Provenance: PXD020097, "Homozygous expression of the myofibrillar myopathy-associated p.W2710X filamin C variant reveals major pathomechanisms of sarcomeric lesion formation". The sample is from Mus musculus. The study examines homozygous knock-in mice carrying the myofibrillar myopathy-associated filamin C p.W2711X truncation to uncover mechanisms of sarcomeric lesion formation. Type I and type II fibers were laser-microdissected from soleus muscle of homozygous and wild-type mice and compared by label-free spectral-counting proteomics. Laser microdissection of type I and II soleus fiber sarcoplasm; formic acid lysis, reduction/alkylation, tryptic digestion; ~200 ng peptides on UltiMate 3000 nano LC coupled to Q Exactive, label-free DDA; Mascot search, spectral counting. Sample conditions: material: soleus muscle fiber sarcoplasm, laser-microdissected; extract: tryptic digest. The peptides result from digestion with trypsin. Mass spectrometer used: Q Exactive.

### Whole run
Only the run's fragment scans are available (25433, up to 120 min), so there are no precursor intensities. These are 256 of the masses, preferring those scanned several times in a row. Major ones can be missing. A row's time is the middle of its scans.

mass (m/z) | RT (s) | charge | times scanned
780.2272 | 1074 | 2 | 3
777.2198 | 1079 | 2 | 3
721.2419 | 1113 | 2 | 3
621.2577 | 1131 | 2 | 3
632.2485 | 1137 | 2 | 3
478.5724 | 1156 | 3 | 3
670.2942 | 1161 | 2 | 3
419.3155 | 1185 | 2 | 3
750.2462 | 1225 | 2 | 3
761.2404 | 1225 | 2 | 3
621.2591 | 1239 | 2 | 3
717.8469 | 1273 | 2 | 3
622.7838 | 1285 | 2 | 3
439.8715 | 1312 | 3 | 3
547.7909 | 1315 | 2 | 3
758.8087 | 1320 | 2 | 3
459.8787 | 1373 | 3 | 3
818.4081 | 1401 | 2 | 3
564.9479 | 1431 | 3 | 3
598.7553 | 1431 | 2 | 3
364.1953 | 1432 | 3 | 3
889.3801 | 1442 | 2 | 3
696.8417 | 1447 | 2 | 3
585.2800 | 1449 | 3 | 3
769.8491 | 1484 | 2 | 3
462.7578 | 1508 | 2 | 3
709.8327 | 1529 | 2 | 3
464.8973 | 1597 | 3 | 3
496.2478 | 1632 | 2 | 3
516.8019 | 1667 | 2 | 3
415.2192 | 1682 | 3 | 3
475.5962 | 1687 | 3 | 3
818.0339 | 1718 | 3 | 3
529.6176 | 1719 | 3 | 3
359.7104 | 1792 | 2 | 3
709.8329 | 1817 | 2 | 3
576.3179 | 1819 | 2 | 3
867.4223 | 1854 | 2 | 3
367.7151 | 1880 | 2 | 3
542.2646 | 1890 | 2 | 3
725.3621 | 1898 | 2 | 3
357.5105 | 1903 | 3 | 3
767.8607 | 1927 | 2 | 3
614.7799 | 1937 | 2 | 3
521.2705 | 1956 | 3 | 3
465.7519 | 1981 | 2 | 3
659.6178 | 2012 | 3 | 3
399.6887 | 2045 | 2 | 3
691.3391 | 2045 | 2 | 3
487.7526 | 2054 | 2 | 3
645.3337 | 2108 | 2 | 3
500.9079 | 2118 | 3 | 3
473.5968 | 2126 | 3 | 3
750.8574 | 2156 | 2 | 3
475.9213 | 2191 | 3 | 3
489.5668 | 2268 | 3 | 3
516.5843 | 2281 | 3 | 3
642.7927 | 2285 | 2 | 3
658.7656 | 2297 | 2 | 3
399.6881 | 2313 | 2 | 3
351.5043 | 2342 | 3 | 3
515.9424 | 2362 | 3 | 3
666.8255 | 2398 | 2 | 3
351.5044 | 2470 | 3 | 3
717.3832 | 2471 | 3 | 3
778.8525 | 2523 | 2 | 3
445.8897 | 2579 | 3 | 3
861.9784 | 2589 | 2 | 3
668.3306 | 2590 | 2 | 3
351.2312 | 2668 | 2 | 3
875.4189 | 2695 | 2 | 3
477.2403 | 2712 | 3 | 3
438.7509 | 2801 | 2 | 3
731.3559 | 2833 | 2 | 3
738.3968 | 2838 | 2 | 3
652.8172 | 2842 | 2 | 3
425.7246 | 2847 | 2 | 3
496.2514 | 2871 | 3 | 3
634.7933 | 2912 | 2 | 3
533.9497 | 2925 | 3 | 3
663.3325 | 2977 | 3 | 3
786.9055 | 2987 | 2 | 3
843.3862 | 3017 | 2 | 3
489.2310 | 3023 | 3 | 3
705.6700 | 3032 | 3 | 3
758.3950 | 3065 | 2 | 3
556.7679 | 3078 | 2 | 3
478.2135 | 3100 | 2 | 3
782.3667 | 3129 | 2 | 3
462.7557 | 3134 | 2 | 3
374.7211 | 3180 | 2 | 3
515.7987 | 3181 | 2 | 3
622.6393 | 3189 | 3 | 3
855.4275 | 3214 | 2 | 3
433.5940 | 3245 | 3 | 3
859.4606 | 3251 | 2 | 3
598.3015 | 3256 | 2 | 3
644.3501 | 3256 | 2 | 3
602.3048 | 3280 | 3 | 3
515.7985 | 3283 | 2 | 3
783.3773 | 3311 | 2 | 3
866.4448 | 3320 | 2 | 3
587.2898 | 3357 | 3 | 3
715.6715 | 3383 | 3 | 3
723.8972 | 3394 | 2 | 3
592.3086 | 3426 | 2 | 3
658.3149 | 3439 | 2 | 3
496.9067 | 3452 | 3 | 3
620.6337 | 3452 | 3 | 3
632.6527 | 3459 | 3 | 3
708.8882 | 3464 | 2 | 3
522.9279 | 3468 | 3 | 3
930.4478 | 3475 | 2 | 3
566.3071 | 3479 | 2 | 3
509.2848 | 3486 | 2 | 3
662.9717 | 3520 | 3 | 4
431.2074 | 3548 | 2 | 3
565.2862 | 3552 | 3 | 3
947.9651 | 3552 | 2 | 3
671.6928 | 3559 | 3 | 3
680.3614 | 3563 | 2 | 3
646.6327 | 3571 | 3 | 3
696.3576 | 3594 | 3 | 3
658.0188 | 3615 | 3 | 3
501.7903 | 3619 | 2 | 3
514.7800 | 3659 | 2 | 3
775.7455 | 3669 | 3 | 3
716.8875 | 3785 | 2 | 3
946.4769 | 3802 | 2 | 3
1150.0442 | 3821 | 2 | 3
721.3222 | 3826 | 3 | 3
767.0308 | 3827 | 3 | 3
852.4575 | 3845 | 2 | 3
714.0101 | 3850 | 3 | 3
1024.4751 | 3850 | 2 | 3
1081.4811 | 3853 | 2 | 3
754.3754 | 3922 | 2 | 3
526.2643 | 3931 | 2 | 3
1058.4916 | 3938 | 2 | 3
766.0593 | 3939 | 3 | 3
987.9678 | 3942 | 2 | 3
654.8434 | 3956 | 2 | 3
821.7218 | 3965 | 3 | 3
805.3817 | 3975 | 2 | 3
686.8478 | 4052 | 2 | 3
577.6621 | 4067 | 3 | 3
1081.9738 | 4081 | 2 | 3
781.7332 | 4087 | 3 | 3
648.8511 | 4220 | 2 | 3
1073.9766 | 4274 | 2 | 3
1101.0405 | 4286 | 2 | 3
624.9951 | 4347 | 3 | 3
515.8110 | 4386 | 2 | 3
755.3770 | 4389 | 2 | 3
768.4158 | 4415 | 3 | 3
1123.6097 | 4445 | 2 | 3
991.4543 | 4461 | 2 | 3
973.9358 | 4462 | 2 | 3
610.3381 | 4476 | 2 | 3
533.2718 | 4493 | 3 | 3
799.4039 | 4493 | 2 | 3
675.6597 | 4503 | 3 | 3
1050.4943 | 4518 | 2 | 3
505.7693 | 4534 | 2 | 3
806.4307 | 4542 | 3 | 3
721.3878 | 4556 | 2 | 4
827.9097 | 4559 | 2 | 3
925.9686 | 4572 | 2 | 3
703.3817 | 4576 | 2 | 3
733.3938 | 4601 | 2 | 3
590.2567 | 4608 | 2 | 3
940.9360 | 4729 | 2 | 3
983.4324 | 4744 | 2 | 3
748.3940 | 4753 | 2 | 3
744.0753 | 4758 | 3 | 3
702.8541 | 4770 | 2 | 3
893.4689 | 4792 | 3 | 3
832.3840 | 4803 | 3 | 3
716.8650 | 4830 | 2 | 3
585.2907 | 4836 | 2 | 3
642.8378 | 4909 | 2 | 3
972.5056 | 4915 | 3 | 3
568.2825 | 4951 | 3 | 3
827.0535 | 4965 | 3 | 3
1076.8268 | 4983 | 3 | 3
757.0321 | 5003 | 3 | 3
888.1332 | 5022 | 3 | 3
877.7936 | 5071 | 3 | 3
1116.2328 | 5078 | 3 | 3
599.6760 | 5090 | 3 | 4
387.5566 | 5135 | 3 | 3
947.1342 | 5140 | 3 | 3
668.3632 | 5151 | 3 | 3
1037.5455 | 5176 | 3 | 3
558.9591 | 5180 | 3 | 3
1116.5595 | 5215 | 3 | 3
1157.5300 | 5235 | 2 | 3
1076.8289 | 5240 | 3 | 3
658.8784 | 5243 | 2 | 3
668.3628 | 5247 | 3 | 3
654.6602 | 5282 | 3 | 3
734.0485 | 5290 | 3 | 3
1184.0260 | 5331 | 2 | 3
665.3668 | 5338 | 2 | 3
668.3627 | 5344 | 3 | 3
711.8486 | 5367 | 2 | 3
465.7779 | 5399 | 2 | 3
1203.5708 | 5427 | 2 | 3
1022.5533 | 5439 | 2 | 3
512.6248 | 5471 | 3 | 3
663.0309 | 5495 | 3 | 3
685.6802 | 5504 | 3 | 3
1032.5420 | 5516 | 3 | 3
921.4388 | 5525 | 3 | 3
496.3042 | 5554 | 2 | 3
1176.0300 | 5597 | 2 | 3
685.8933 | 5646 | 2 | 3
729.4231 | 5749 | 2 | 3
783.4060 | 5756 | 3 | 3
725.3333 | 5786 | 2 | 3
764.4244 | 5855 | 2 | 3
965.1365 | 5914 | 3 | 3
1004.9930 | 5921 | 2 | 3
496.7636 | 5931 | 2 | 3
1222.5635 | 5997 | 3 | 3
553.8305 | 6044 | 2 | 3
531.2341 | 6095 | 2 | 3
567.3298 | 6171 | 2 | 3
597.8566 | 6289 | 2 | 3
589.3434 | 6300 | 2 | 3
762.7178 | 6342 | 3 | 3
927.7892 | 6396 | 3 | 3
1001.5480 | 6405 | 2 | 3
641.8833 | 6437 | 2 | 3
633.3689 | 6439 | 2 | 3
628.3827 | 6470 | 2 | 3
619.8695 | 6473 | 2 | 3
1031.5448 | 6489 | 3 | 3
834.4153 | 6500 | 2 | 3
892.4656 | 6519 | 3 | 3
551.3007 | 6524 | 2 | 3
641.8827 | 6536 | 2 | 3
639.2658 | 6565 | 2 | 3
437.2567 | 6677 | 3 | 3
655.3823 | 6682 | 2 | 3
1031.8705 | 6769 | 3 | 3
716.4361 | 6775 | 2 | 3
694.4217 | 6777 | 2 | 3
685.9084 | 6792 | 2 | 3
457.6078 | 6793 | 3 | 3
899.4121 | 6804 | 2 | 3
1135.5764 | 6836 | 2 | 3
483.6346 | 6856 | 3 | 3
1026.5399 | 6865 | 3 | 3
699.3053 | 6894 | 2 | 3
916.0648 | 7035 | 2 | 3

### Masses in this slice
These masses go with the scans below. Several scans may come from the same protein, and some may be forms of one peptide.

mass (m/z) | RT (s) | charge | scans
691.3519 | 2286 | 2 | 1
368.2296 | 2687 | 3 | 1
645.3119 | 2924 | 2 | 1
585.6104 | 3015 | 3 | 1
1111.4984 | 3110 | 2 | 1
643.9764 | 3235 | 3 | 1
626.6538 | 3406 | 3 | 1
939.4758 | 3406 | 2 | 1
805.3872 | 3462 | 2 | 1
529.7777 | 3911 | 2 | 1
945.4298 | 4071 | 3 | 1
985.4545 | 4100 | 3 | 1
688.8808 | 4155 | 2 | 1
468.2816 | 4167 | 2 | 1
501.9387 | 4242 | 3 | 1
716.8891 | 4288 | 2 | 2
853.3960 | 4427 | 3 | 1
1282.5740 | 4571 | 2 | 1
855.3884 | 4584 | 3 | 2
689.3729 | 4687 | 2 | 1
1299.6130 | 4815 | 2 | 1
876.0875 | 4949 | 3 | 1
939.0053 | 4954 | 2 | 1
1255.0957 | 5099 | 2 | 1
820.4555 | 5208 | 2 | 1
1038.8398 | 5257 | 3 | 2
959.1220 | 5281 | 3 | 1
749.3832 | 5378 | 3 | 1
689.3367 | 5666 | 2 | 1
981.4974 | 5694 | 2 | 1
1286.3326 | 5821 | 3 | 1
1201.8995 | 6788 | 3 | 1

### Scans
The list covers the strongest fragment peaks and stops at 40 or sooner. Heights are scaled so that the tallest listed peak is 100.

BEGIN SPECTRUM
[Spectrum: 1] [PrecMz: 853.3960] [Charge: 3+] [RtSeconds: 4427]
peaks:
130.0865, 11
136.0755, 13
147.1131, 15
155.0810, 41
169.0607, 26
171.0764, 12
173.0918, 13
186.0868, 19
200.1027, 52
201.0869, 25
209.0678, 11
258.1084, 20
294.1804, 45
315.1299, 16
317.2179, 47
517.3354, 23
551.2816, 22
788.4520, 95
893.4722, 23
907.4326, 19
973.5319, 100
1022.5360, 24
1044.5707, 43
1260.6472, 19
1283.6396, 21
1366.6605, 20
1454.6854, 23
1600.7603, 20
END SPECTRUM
Assignment: ANEPTYFTVDC(+57.02)SEAGQGDVSIGIK
Conf.: high, 90%
Lower-ranked matches: none close
Ion assignments:
  130.0865 y1-NH3
  136.0755 imm. Y
  147.1131 y1
  169.0607 b2-NH3
  173.0918 int(EA-CO)
  186.0868 b2
  201.0869 int(EA)
  258.1084 int(EAG)
  315.1299 b3
  317.2179 y3
  517.3354 y5
  788.4520 y8
  973.5319 y10
  1044.5707 y11
  1260.6472 y13

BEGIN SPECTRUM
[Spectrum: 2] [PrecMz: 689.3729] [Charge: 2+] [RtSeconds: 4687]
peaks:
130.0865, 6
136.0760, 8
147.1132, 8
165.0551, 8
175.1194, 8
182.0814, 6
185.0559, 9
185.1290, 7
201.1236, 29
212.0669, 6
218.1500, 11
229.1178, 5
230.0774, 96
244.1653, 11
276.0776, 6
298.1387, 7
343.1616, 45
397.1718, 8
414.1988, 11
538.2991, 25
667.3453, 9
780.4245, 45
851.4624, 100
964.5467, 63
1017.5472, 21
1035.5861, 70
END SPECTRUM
Assignment: NN(+0.98)IALALEVTYR
Conf.: moderate, 75%
Lower-ranked matches: N(+0.98)NIALALEVTYR - very low, 20%
The site of the modification is ambiguous.
Ion assignments under the best match:
  136.0760 imm. Y
  175.1194 y1
  185.1290 int(IA)
  201.1236 int(VT)
  212.0669 b2-H2O
  229.1178 int(N(+0.98)I)
  230.0774 b2
  343.1616 b3
  397.1718 b4-NH3
  414.1988 b4
  538.2991 y4
  667.3453 y5
  780.4245 y6
  851.4624 y7
  964.5467 y8
  1035.5861 y9

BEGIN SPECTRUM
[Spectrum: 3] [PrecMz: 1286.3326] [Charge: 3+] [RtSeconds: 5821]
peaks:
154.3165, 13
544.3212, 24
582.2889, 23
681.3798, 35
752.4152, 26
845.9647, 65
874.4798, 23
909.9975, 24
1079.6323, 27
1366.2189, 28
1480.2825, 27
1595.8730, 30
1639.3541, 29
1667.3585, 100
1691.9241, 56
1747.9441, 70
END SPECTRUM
Assignment: AENPLGSASAAAALVVDSDAEVAGPPGTSTATLLAHLQQR
Conf.: low, 60%
Lower-ranked matches: none close
Ion assignments:
  544.3212 y4
  582.2889 b6
  681.3798 y5
  752.4152 y6
  845.9647 y16²⁺
  874.4798 y17²⁺
  909.9975 y18²⁺
  1079.6323 y9
  1480.2825 y30²⁺
  1747.9441 y17

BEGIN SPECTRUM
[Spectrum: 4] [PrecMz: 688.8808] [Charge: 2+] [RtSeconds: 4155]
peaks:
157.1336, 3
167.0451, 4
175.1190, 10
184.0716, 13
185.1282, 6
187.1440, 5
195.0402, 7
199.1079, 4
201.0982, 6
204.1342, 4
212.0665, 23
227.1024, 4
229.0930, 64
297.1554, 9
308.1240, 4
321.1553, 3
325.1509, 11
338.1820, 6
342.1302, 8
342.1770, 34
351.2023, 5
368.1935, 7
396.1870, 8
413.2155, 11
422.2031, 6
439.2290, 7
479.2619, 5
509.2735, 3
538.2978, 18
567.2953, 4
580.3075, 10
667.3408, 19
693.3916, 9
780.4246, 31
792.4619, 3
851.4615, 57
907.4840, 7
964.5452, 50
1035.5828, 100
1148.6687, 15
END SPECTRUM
Assignment: NNIALALEVTYR
Conf.: very high, 99%
Lower-ranked matches: none close
Ion assignments:
  157.1336 int(IA-CO)
  175.1190 y1
  185.1282 int(IA)
  201.0982 a2
  212.0665 b2-NH3
  229.0930 b2
  321.1553 y2-NH3
  325.1509 b3-NH3
  338.1820 y2
  342.1770 b3
  396.1870 b4-NH3
  413.2155 b4
  422.2031 y3-NH3
  439.2290 y3
  509.2735 b5-NH3
  538.2978 y4
  580.3075 b6-NH3
  667.3408 y5
  693.3916 b7-NH3
  780.4246 y6
  851.4615 y7
  964.5452 y8
  1035.5828 y9
  1148.6687 y10

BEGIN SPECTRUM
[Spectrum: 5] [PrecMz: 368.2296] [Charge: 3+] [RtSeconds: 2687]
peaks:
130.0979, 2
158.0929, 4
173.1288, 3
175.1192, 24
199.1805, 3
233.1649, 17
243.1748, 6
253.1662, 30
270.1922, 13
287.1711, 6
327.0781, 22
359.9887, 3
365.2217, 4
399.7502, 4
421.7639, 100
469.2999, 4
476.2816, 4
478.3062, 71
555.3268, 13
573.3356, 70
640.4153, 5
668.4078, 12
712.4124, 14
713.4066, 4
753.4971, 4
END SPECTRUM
Assignment: FLLRPTSIR
Conf.: very high, 99%
Lower-ranked matches: none close
Ion assignments:
  158.0929 y1-NH3
  175.1192 y1
  233.1649 a2
  270.1922 y2-H2O
  287.1711 y5²⁺
  365.2217 y6²⁺
  421.7639 y7²⁺
  469.2999 y8-H2O²⁺
  476.2816 y4
  478.3062 y8²⁺
  555.3268 y5-H2O
  573.3356 y5
  712.4124 y6-NH3

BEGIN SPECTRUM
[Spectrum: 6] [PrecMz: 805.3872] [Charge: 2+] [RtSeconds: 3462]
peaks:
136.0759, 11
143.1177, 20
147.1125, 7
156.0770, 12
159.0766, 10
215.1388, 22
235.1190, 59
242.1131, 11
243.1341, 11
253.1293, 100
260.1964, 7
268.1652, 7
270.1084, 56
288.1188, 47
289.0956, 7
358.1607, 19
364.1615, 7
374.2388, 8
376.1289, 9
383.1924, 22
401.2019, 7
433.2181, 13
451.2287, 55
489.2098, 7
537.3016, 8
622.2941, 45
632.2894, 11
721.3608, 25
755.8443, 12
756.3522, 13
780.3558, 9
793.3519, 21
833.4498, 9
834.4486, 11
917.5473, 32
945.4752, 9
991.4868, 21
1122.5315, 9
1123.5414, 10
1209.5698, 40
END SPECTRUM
Assignment: DATLSC(+57.02)QIVGNPTPH
Conf.: very high, 99%
Lower-ranked matches: none close
Ion assignments:
  156.0770 y1
  159.0766 a2
  215.1388 int(TL)
  235.1190 y2-H2O
  253.1293 y2
  270.1084 b3-H2O
  288.1188 b3
  289.0956 int(C(+57.02)Q)
  376.1289 int(SC(+57.02)Q)
  383.1924 b4-H2O
  401.2019 b4
  433.2181 y4-H2O
  451.2287 y4
  489.2098 int(LSC(+57.02)Q)
  622.2941 y6
  721.3608 y7
  834.4486 y8
  945.4752 y9-NH3
  1122.5315 y10
  1123.5414 y10 M+1
  1209.5698 y11

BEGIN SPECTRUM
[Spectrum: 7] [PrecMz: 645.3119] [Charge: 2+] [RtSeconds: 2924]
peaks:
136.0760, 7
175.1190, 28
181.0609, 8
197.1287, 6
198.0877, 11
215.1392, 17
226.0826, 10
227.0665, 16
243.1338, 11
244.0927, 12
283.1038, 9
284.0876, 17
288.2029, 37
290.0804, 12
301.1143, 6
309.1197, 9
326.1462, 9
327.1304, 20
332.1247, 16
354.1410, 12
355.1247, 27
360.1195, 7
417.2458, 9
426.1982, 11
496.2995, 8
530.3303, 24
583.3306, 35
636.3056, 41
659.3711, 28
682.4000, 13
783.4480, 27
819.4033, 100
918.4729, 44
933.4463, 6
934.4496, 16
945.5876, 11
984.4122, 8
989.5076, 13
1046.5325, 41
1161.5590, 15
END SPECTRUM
Assignment: QDGAVC(+57.02)ELEIR
Conf.: very high, 99%
Lower-ranked matches: none close
Ion assignments:
  175.1190 y1
  215.1392 int(EL-CO)
  226.0826 b2-H2O
  227.0665 b2-NH3
  243.1338 int(EL)
  244.0927 b2
  283.1038 b3-H2O
  284.0876 b3-NH3
  288.2029 y2
  290.0804 int(C(+57.02)E)
  301.1143 b3
  354.1410 b4-H2O
  355.1247 b4-NH3
  417.2458 y3
  530.3303 y4
  636.3056 p-H2O²⁺
  659.3711 y5
  819.4033 y6
  918.4729 y7
  984.4122 b9-H2O
  989.5076 y8
  1046.5325 y9
  1161.5590 y10

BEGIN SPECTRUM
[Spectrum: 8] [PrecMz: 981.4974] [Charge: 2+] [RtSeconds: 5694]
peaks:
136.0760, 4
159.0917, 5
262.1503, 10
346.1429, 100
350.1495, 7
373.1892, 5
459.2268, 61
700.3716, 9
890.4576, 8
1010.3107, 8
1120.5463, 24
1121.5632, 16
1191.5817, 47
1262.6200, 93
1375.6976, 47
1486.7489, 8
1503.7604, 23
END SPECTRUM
Assignment: (+27.99)-SVMLQIAATELEKEESR
Conf.: high, 85%
Lower-ranked matches: none close
Ion assignments:
  262.1503 y2
  346.1429 b3
  373.1892 int(MLQ)
  459.2268 b4
  700.3716 b6
  890.4576 y7
  1120.5463 y9
  1191.5817 y10
  1262.6200 y11
  1375.6976 y12
  1486.7489 y13-NH3
  1503.7604 y13

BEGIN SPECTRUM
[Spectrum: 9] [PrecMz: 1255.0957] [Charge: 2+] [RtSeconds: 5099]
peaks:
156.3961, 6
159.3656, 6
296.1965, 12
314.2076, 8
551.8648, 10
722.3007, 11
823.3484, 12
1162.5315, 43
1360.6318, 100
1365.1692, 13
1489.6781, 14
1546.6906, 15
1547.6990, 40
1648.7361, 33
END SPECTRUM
Assignment: VLTVAC(+57.02)AFTGEPTPEITWSC(+57.02)GGR
Conf.: high, 90%
Lower-ranked matches: none close
Ion assignments:
  296.1965 b3-H2O
  314.2076 b3
  722.3007 y6
  823.3484 y7
  1162.5315 y10
  1360.6318 y12
  1489.6781 y13
  1546.6906 y14

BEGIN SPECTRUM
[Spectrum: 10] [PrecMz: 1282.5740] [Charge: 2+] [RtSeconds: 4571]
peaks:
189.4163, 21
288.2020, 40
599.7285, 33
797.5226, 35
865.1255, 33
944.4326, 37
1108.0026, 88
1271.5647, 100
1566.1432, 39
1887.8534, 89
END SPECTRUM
Assignment: YWPTEPGEYAVHVIC(+57.02)DDEDIR
Conf.: low, 60%
Lower-ranked matches: none close
Ion assignments:
  288.2020 y2
  944.4326 y16²⁺
  1108.0026 y19²⁺
  1271.5647 y10
  1887.8534 y16

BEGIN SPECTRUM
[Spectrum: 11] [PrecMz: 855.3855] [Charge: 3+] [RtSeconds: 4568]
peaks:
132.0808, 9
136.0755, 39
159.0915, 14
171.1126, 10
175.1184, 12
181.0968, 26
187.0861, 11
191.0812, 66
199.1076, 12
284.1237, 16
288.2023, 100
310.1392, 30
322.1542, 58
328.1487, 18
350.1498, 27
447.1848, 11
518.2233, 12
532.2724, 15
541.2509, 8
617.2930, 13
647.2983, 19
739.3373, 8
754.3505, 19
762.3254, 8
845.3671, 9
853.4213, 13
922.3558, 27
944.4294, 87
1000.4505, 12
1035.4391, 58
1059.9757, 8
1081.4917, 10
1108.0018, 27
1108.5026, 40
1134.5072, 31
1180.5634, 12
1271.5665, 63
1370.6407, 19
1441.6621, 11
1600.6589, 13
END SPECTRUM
Assignment: YWPTEPGEYAVHVIC(+57.02)DDEDIR
Conf.: very high, 99%
Lower-ranked matches: none close
Ion assignments:
  136.0755 imm. Y
  159.0915 imm. W
  171.1126 int(AV)
  175.1184 y1
  181.0968 int(PT-H2O)
  199.1076 int(PT)
  284.1237 int(EPG)
  288.2023 y2
  310.1392 int(PTE-H2O)
  322.1542 a2
  328.1487 int(PTE)
  350.1498 b2
  447.1848 int(PGEY)
  518.2233 y8²⁺
  532.2724 y4
  617.2930 int(PGEYAV)
  647.2983 y5
  762.3254 y6
  922.3558 y7
  944.4294 y16²⁺
  1035.4391 y8
  1108.0018 y19²⁺
  1108.5026 y19²⁺ M+1
  1134.5072 y9
  1271.5665 y10
  1370.6407 y11
  1441.6621 y12

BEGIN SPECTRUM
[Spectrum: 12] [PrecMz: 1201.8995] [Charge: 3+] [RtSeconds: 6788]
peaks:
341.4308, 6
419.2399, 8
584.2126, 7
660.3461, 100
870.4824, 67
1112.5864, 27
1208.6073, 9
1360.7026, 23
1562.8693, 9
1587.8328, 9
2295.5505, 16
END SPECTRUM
Assignment: DGSC(+57.02)TVEYIPFTPGDYDVNITFGGQPIPGSPFR
Conf.: low, 60%
Lower-ranked matches: none close
Ion assignments:
  419.2399 y3
  660.3461 y6
  870.4824 y8
  1112.5864 y11
  1360.7026 y13
  1587.8328 y15

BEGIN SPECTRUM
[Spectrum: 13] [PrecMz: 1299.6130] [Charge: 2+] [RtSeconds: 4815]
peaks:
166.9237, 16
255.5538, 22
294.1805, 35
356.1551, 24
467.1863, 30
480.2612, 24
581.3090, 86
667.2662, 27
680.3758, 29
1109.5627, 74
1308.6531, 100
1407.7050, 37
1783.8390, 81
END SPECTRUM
Assignment: AEAGNSATLSC(+57.02)EVAQAQTEVTWFK
Conf.: high, 90%
Lower-ranked matches: none close
Ion assignments:
  294.1805 y2
  480.2612 y3
  581.3090 y4
  680.3758 y5
  1109.5627 y9
  1308.6531 y11
  1783.8390 y15

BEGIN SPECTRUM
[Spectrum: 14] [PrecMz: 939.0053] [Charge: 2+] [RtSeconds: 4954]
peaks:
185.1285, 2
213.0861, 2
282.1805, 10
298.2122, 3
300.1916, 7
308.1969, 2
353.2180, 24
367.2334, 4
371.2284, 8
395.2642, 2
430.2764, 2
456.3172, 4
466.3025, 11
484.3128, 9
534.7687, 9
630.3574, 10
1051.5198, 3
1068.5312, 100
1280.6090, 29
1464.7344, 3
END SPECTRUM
Assignment: LSVLALPDPPEDAEVVGR
Conf.: high, 90%
Lower-ranked matches: none close
Ion assignments:
  185.1285 int(LA)
  213.0861 int(PD)
  282.1805 b3-H2O
  298.2122 int(LAL)
  300.1916 b3
  371.2284 int(SVLA)
  395.2642 b4-H2O
  430.2764 y4
  456.3172 a5
  466.3025 b5-H2O
  484.3128 b5
  534.7687 y10²⁺
  630.3574 y6
  1068.5312 y10
  1280.6090 y12
  1464.7344 y14

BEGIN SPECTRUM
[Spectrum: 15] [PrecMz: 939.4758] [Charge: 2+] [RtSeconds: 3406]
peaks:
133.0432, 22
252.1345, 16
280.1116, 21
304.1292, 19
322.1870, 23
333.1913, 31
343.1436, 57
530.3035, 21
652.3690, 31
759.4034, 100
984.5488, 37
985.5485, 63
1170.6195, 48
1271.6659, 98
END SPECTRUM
Assignment: LSC(+57.02)FVTGEPKPETVWK
Conf.: high, 90%
Lower-ranked matches: none close
Ion assignments:
  133.0432 imm. C(cam)
  333.1913 y2
  343.1436 b3-H2O
  652.3690 int(PKPETV)
  759.4034 y6
  984.5488 y8
  1170.6195 y10
  1271.6659 y11

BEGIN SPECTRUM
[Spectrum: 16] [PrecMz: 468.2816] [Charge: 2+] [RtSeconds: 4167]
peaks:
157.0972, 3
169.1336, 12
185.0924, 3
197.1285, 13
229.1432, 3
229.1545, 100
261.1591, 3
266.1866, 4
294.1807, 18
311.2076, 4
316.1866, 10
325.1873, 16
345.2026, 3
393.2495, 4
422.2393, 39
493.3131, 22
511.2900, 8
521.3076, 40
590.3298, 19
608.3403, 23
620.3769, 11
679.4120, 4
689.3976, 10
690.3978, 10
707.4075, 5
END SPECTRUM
Assignment: VPPVQVSPL
Conf.: very high, 99%
Lower-ranked matches: none close
Ion assignments:
  157.0972 int(SP-CO)
  169.1336 a2
  185.0924 int(SP)
  197.1285 b2
  229.1545 y2
  266.1866 a3
  294.1807 b3
  316.1866 y3
  325.1873 int(PVQ)
  393.2495 b4
  422.2393 int(PPVQ)
  493.3131 a5
  511.2900 int(PVQVS)
  521.3076 b5
  608.3403 int(PPVQVS)
  620.3769 b6
  679.4120 a7
  689.3976 b7-H2O
  707.4075 b7

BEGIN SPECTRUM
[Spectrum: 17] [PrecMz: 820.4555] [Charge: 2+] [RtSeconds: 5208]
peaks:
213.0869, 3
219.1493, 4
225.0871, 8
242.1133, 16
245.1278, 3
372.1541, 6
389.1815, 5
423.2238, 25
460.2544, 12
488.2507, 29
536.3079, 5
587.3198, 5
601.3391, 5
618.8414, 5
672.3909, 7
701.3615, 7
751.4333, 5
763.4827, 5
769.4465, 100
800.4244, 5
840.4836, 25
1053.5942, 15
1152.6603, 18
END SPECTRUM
Assignment: (+57.02)-SPFVVNVAPPLDLSK
Conf.: moderate, 70%
Lower-ranked matches: none close
Ion assignments:
  242.1133 b2
  245.1278 int(PF)
  389.1815 b3
  423.2238 int(PPLD)
  460.2544 a4
  488.2507 b4
  536.3079 int(PPLDL)
  587.3198 b5
  672.3909 y6
  701.3615 b6
  751.4333 y7-H2O
  769.4465 y7
  800.4244 b7
  840.4836 y8
  1053.5942 y10
  1152.6603 y11

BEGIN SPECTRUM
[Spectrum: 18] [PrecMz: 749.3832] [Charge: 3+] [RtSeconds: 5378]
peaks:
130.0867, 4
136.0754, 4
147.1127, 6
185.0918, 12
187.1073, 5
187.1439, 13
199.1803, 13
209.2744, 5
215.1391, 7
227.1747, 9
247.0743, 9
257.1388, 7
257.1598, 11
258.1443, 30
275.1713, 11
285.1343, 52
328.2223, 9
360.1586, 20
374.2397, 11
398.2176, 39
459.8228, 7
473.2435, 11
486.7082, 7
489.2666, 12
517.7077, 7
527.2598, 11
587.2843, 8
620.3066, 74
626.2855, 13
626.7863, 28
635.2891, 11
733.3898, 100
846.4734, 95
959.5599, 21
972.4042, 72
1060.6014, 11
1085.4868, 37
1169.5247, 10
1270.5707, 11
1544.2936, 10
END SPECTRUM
Assignment: FHIENTDDLTTLIIMDVQK
Conf.: very high, 99%
Lower-ranked matches: none close
Ion assignments:
  130.0867 y1-NH3
  147.1127 y1
  187.1439 int(LT-CO)
  199.1803 int(LI-CO)
  215.1391 int(LT)
  227.1747 int(LI)
  247.0743 int(MD)
  257.1388 a2
  257.1598 y2-H2O
  258.1443 y2-NH3
  275.1713 y2
  285.1343 b2
  328.2223 int(TLI)
  360.1586 int(IMD)
  374.2397 y3
  398.2176 b3
  473.2435 int(IIMD)
  486.7082 b8²⁺
  489.2666 y4
  527.2598 b4
  620.3066 y5
  635.2891 b11-H2O²⁺
  733.3898 y6
  846.4734 y7
  959.5599 y8
  972.4042 b8
  1060.6014 y9
  1085.4868 b9

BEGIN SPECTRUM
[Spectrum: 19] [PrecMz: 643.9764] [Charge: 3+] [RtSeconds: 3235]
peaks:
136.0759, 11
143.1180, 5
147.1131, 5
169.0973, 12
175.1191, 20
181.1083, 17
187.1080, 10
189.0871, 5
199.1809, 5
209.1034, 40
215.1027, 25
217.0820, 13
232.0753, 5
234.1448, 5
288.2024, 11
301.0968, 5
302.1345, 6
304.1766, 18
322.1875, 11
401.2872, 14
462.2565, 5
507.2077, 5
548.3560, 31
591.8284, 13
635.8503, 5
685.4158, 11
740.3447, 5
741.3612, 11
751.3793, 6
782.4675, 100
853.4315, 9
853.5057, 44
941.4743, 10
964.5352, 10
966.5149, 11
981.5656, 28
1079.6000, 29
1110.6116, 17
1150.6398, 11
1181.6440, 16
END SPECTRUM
Assignment: VDSEGTC(+57.02)AEQAPHFLLR
Conf.: very high, 99%
Lower-ranked matches: none close
Ion assignments:
  169.0973 int(AP)
  175.1191 y1
  187.1080 a2
  189.0871 int(SE-CO)
  215.1027 b2
  217.0820 int(SE)
  232.0753 int(C(+57.02)A)
  288.2024 y2
  302.1345 b3
  401.2872 y3
  548.3560 y4
  685.4158 y5
  782.4675 y6
  853.5057 y7
  964.5352 y8-NH3
  981.5656 y8
  1110.6116 y9
  1181.6440 y10

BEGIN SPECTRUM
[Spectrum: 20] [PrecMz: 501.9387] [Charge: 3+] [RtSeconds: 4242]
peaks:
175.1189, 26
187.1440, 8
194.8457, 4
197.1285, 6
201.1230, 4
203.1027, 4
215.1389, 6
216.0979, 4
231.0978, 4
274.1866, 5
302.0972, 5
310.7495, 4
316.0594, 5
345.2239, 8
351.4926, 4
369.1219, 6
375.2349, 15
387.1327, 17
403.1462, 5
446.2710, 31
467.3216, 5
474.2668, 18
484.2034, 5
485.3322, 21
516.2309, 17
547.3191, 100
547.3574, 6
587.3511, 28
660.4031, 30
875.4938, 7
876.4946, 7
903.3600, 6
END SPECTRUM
Assignment: ITEGDLSQLTASIR
Conf.: very high, 99%
Lower-ranked matches: none close
Ion assignments:
  175.1189 y1
  187.1440 a2
  197.1285 b2-H2O
  201.1230 int(LS)
  203.1027 int(TE-CO)
  215.1389 b2
  216.0979 int(SQ)
  231.0978 int(TE)
  302.0972 int(EGD)
  375.2349 y3
  403.1462 int(TEGD)
  446.2710 y4
  516.2309 b5
  547.3191 y5
  660.4031 y6
  875.4938 y8
  876.4946 y8 M+1

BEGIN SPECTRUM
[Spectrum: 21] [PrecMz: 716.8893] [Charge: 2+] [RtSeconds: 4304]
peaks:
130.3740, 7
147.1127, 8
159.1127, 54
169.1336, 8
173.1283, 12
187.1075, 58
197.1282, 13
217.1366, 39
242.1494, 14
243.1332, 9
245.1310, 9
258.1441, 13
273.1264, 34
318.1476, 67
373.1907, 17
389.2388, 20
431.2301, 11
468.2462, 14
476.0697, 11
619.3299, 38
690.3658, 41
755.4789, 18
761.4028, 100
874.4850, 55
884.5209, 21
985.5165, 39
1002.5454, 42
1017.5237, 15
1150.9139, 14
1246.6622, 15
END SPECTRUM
Assignment: SVMLQIAATELEK
Conf.: very high, 99%
Lower-ranked matches: none close
Ion assignments:
  147.1127 y1
  159.1127 a2
  187.1075 b2
  217.1366 int(ML-CO)
  242.1494 int(LQ)
  243.1332 int(EL)
  245.1310 int(ML)
  258.1441 y2-H2O
  318.1476 b3
  373.1907 int(MLQ)
  389.2388 y3
  431.2301 b4
  619.3299 y5
  690.3658 y6
  761.4028 y7
  874.4850 y8
  985.5165 y9-NH3
  1002.5454 y9
  1246.6622 y11

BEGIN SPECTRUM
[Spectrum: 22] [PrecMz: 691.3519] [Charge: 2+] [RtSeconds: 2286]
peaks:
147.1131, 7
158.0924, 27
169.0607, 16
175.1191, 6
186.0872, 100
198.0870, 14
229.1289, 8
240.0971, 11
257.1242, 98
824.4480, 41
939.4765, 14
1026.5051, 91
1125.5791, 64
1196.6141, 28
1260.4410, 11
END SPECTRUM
Assignment: NAAVSDSGK(+27.99)YTIK
Conf.: moderate, 75%
Lower-ranked matches: NAAVSDSGKYTIK(+27.99) - very low, 5%
The site of the modification is ambiguous.
Ion assignments under the best match:
  147.1131 y1
  158.0924 a2
  169.0607 b2-NH3
  186.0872 b2
  229.1289 a3
  240.0971 b3-NH3
  257.1242 b3
  824.4480 y7
  939.4765 y8
  1026.5051 y9
  1125.5791 y10
  1196.6141 y11

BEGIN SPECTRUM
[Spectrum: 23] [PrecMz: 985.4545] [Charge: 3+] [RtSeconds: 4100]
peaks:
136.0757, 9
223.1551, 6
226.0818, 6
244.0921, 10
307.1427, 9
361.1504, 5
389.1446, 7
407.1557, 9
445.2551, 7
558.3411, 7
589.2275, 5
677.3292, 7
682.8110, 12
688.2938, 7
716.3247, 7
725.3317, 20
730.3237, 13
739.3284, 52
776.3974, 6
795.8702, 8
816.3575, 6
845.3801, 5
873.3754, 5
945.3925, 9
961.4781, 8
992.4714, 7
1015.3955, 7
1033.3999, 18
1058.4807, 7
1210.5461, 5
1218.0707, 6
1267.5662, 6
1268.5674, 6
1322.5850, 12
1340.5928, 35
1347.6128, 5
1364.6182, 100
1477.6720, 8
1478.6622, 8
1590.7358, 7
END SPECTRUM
Assignment: ENYLSEHC(+57.02)PPLHIPGSMSEVQELC(+57.02)K
Conf.: very high, 99%
Lower-ranked matches: none close
Ion assignments:
  136.0757 imm. Y
  226.0818 b2-H2O
  244.0921 b2
  307.1427 y2
  389.1446 b3-H2O
  407.1557 b3
  445.2551 int(PPLH)
  558.3411 int(PPLHI)
  589.2275 int(PGSMSE)
  677.3292 y5
  682.8110 y12²⁺
  730.3237 b12-H2O²⁺
  739.3284 b12²⁺
  776.3974 y6
  795.8702 b13²⁺
  845.3801 a7
  873.3754 b7
  961.4781 y17²⁺
  992.4714 y8
  1015.3955 b8-H2O
  1033.3999 b8
  1210.5461 y10
  1218.0707 y21²⁺
  1267.5662 y11
  1268.5674 y11 M+1
  1322.5850 b11-H2O
  1340.5928 b11
  1364.6182 y12
  1477.6720 p²⁺
  1590.7358 b13

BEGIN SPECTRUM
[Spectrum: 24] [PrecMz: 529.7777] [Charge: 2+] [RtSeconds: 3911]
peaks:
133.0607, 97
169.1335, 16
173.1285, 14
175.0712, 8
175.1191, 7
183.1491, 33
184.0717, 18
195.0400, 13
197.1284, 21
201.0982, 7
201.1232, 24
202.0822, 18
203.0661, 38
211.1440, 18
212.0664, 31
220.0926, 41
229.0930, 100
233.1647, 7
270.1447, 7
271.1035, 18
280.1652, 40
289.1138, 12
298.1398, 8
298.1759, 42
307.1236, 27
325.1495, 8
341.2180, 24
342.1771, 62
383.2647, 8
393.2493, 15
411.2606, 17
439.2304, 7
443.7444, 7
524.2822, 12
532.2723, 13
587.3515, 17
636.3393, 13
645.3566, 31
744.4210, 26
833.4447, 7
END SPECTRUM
Assignment: NNLPISISSN
Conf.: very high, 99%
Lower-ranked matches: none close
Ion assignments:
  133.0607 y1
  173.1285 int(IS-CO)
  175.0712 int(SS)
  183.1491 int(LP-CO)
  201.0982 a2
  201.1232 int(IS)
  202.0822 y2-H2O
  203.0661 y2-NH3
  211.1440 int(LP)
  212.0664 b2-NH3
  220.0926 y2
  229.0930 b2
  280.1652 int(PIS-H2O)
  289.1138 y3-H2O
  298.1759 int(PIS)
  307.1236 y3
  325.1495 b3-NH3
  342.1771 b3
  411.2606 int(LPIS)
  439.2304 b4

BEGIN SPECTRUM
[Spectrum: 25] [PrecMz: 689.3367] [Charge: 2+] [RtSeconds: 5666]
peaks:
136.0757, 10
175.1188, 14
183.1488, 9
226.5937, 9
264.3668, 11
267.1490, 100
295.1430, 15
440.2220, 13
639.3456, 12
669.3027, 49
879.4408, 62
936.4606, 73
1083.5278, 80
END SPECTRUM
Assignment: FFFGPIMTFDR
Conf.: very high, 99%
Lower-ranked matches: none close
Ion assignments:
  175.1188 y1
  267.1490 a2
  295.1430 b2
  440.2220 y7²⁺
  669.3027 y5
  879.4408 y7
  936.4606 y8
  1083.5278 y9

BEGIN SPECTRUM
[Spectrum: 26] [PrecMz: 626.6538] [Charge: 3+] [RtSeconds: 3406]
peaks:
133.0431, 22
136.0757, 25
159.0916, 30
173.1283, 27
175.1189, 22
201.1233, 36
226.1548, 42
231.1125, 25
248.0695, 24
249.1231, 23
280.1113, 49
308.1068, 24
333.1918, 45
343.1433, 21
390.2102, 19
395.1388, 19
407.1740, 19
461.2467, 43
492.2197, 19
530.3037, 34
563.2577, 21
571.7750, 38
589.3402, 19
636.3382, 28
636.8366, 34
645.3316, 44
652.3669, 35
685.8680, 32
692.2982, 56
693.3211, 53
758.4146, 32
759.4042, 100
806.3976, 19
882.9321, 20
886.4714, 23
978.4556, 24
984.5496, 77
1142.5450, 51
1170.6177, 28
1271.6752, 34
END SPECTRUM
The same neutral mass as scan 15, in a different charge state and at about the same time. The peaks in common include that scan's y2, y6, y8, y10 and y11.
Assignment: LSC(+57.02)FVTGEPKPETVWK
Conf.: very high, 99%
Lower-ranked matches: none close
Ion assignments:
  133.0431 imm. C(cam)
  159.0916 imm. W
  173.1283 a2
  201.1233 b2
  333.1918 y2
  343.1433 b3-H2O
  395.1388 int(SC(+57.02)F)
  407.1740 int(C(+57.02)FV)
  636.3382 y11²⁺
  636.8366 y11²⁺ M+1
  652.3669 int(PKPETV)
  685.8680 y12²⁺
  759.4042 y6
  882.9321 y15²⁺
  984.5496 y8
  1170.6177 y10
  1271.6752 y11

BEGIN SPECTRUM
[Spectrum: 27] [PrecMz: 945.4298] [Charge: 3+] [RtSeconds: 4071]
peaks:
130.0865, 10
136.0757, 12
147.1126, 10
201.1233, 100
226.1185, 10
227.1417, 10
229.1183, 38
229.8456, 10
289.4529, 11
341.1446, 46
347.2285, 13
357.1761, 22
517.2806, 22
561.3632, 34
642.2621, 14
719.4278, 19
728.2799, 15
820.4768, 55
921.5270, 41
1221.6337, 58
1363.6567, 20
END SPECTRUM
Assignment: DLQPQDSGQYSC(+57.02)SFGDQTTSATLTVK
Conf.: high, 90%
Lower-ranked matches: none close
Ion assignments:
  130.0865 y1-NH3
  136.0757 imm. Y
  147.1126 y1
  201.1233 a2
  226.1185 int(QP)
  229.1183 b2
  341.1446 int(PQD)
  347.2285 y3
  357.1761 b3
  561.3632 y5
  719.4278 y7
  820.4768 y8
  921.5270 y9
  1221.6337 y12

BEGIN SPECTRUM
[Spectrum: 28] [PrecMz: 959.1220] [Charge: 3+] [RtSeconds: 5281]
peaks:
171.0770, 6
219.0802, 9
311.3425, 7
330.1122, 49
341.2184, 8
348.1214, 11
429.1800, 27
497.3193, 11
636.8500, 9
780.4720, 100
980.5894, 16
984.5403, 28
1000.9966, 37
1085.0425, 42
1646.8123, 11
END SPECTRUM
Assignment: DMTVMEPAPAWFEC(+57.02)ETSIPSVRPPK
Conf.: high, 90%
Lower-ranked matches: none close
Ion assignments:
  219.0802 a2
  330.1122 b3-H2O
  341.2184 y3
  348.1214 b3
  429.1800 b4-H2O
  497.3193 y4
  780.4720 y7
  980.5894 y9
  1000.9966 y17²⁺
  1085.0425 y19²⁺
  1646.8123 y14

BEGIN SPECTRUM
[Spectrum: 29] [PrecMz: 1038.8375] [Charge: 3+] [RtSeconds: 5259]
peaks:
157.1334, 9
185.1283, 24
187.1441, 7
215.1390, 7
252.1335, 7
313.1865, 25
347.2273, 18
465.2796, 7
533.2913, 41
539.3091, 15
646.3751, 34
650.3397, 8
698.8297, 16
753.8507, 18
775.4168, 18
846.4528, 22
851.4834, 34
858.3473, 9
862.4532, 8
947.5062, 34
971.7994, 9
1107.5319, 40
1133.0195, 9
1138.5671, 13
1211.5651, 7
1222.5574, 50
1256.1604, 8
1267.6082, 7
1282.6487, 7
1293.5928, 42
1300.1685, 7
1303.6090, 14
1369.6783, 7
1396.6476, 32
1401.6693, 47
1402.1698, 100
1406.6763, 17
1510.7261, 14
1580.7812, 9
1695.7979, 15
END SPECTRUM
Assignment: LAQPVWRPPEFEEELADC(+57.02)TAELGETVK
Conf.: very high, 99%
Lower-ranked matches: none close
Ion assignments:
  157.1334 a2
  185.1283 b2
  313.1865 b3
  347.2273 y3
  533.2913 y5
  539.3091 int(PVWR)
  646.3751 y6
  775.4168 y7
  846.4528 y8
  851.4834 b7
  947.5062 y9
  1107.5319 y10
  1222.5574 y11
  1293.5928 y12
  1303.6090 y22²⁺
  1401.6693 y24²⁺
  1402.1698 y24²⁺ M+1
  1406.6763 y13

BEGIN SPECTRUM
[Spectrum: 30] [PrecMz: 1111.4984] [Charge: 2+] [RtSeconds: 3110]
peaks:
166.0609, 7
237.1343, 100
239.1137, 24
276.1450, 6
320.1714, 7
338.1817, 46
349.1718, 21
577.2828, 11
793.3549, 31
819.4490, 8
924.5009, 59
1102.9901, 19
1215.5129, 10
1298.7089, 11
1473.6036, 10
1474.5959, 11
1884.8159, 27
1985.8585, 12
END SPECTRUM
Assignment: VHTPSGAVEEC(+57.02)YVSELDSDK
Conf.: high, 90%
Lower-ranked matches: none close
Ion assignments:
  237.1343 b2
  239.1137 int(HT)
  320.1714 b3-H2O
  338.1817 b3
  349.1718 y3
  577.2828 y5
  793.3549 y7
  1102.9901 p-NH3²⁺
  1215.5129 y10
  1473.6036 y12
  1474.5959 y12 M+1
  1884.8159 y17
  1985.8585 y18

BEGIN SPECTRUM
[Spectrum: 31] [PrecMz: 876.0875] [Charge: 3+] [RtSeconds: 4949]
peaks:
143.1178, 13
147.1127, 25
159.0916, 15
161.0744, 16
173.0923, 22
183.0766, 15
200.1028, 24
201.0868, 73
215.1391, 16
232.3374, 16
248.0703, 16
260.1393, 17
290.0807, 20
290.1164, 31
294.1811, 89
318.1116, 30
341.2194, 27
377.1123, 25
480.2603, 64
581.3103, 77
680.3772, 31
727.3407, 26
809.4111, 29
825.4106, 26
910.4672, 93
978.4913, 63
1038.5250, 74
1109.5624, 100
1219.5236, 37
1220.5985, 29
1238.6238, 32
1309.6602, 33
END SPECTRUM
Assignment: AEVGNSATLSC(+57.02)EVAQAQTEVTWFK
Conf.: high, 90%
Lower-ranked matches: none close
Ion assignments:
  147.1127 y1
  159.0916 imm. W
  173.0923 a2
  183.0766 b2-H2O
  200.1028 int(AQ)
  201.0868 b2
  215.1391 int(TL)
  248.0703 int(SC(+57.02))
  290.0807 int(C(+57.02)E)
  294.1811 y2
  377.1123 int(SC(+57.02)E)
  480.2603 y3
  581.3103 y4
  680.3772 y5
  809.4111 y6
  825.4106 b9-H2O
  910.4672 y7
  1038.5250 y8
  1109.5624 y9
  1219.5236 b12
  1220.5985 y10-NH3

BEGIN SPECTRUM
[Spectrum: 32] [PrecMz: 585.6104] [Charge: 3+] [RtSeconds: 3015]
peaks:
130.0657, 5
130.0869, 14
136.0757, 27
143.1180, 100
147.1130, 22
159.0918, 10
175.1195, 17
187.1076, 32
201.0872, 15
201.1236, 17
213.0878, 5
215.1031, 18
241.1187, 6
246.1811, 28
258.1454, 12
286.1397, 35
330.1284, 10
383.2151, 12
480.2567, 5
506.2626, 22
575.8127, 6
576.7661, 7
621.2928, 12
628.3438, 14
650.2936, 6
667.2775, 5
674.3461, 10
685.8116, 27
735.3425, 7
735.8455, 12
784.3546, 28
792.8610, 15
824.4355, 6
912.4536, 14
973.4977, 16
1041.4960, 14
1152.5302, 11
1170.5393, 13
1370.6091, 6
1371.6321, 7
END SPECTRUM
Assignment: (+57.02)-IDVAEEEKYDMEVK
Conf.: high, 85%
Lower-ranked matches: none close
Ion assignments:
  130.0869 y1-NH3
  136.0757 imm. Y
  143.1180 a1
  147.1130 y1
  187.1076 int(DV-CO)
  201.0872 int(AE)
  215.1031 int(DV)
  246.1811 y2
  258.1454 a2
  286.1397 b2
  330.1284 int(AEE)
  506.2626 y4
  576.7661 y9-H2O²⁺
  621.2928 y5
  650.2936 y10²⁺
  685.8116 y11²⁺
  735.3425 y12²⁺
  784.3546 y6
  792.8610 y13²⁺
  912.4536 y7
  1041.4960 y8
  1152.5302 y9-H2O
  1170.5393 y9
  1370.6091 y11

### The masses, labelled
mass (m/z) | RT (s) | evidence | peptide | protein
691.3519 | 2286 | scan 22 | NAAVSDSGK(+27.99)YTIK (uncertain) | Ttn, if the peptide is right
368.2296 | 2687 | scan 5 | FLLRPTSIR | Obscn
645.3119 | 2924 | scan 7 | QDGAVC(+57.02)ELEIR | Obscn
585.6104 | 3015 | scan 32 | (+57.02)-IDVAEEEKYDMEVK | Tnni2
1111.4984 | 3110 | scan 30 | VHTPSGAVEEC(+57.02)YVSELDSDK | Flnc
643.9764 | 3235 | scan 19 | VDSEGTC(+57.02)AEQAPHFLLR | Obscn
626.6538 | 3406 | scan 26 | LSC(+57.02)FVTGEPKPETVWK | Obscn
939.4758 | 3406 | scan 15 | LSC(+57.02)FVTGEPKPETVWK | Obscn
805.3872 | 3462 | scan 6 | DATLSC(+57.02)QIVGNPTPH | Obscn
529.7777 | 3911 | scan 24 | NNLPISISSN | Ttn
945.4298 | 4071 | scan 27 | DLQPQDSGQYSC(+57.02)SFGDQTTSATLTVK | Obscn
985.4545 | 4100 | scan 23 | ENYLSEHC(+57.02)PPLHIPGSMSEVQELC(+57.02)K | Tnni2
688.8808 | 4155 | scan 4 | NNIALALEVTYR | Atp5pb
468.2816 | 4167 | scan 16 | VPPVQVSPL | Atp5me
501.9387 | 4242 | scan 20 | ITEGDLSQLTASIR | Flnc
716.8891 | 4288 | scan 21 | SVMLQIAATELEK | Tnni2
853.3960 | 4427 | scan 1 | ANEPTYFTVDC(+57.02)SEAGQGDVSIGIK | Flnc
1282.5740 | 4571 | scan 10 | YWPTEPGEYAVHVIC(+57.02)DDEDIR (uncertain) | Flnc, if the peptide is right
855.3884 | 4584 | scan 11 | YWPTEPGEYAVHVIC(+57.02)DDEDIR | Flnc
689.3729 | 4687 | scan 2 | NN(+0.98)IALALEVTYR (site uncertain) | Atp5pb
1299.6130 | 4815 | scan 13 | AEAGNSATLSC(+57.02)EVAQAQTEVTWFK | Obscn
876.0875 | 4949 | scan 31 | AEVGNSATLSC(+57.02)EVAQAQTEVTWFK | Obscn
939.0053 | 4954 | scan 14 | LSVLALPDPPEDAEVVGR | Obscn
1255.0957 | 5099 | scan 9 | VLTVAC(+57.02)AFTGEPTPEITWSC(+57.02)GGR | Ttn
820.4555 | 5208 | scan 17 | (+57.02)-SPFVVNVAPPLDLSK (uncertain) | Flnc, if the peptide is right
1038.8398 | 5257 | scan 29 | LAQPVWRPPEFEEELADC(+57.02)TAELGETVK | Obscn
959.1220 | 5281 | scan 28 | DMTVMEPAPAWFEC(+57.02)ETSIPSVRPPK | Obscn
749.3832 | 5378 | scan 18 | FHIENTDDLTTLIIMDVQK | Ttn
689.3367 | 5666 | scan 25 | FFFGPIMTFDR | Hhatl
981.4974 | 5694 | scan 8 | (+27.99)-SVMLQIAATELEKEESR | Tnni2
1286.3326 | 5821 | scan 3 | AENPLGSASAAAALVVDSDAEVAGPPGTSTATLLAHLQQR (uncertain) | Obscn, if the peptide is right
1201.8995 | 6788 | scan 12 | DGSC(+57.02)TVEYIPFTPGDYDVNITFGGQPIPGSPFR (uncertain) | Flnc, if the peptide is right

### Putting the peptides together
- Scans 1, 11, 20 and 30: 4 peptides of Filamin-C (Flnc, Q8VHX6). These scans cover residues 631-651, 782-805, 1970-1983 and 2445-2464 of its 2726 residues. Scans 10, 12 and 17 may belong here too.
- Scans 5, 6, 7, 13, 14, 15, 19, 26, 27, 28, 29 and 31: 11 peptides of Obscurin (Obscn, A2AAJ9). These scans cover residues 25-39, 98-119, 255-270, 1151-1174, 1243-1266, 2819-2843, 3677-3702, 4795-4805, 5463-5480 and 6955-6981 of its 8886 residues. Scan 3 may belong here too.
- Scans 8, 21, 23 and 32: 4 peptides of Troponin I, fast skeletal muscle (Tnni2, P13412). These scans cover residues 20-36, 42-66 and 72-85 of its 182 residues.
- Scans 9, 18 and 24: 3 peptides of Titin (Ttn, A2ASS6). These scans cover residues 34959-34968, 35134-35156 and 35167-35185 of its 35213 residues. Scan 22 may belong here too.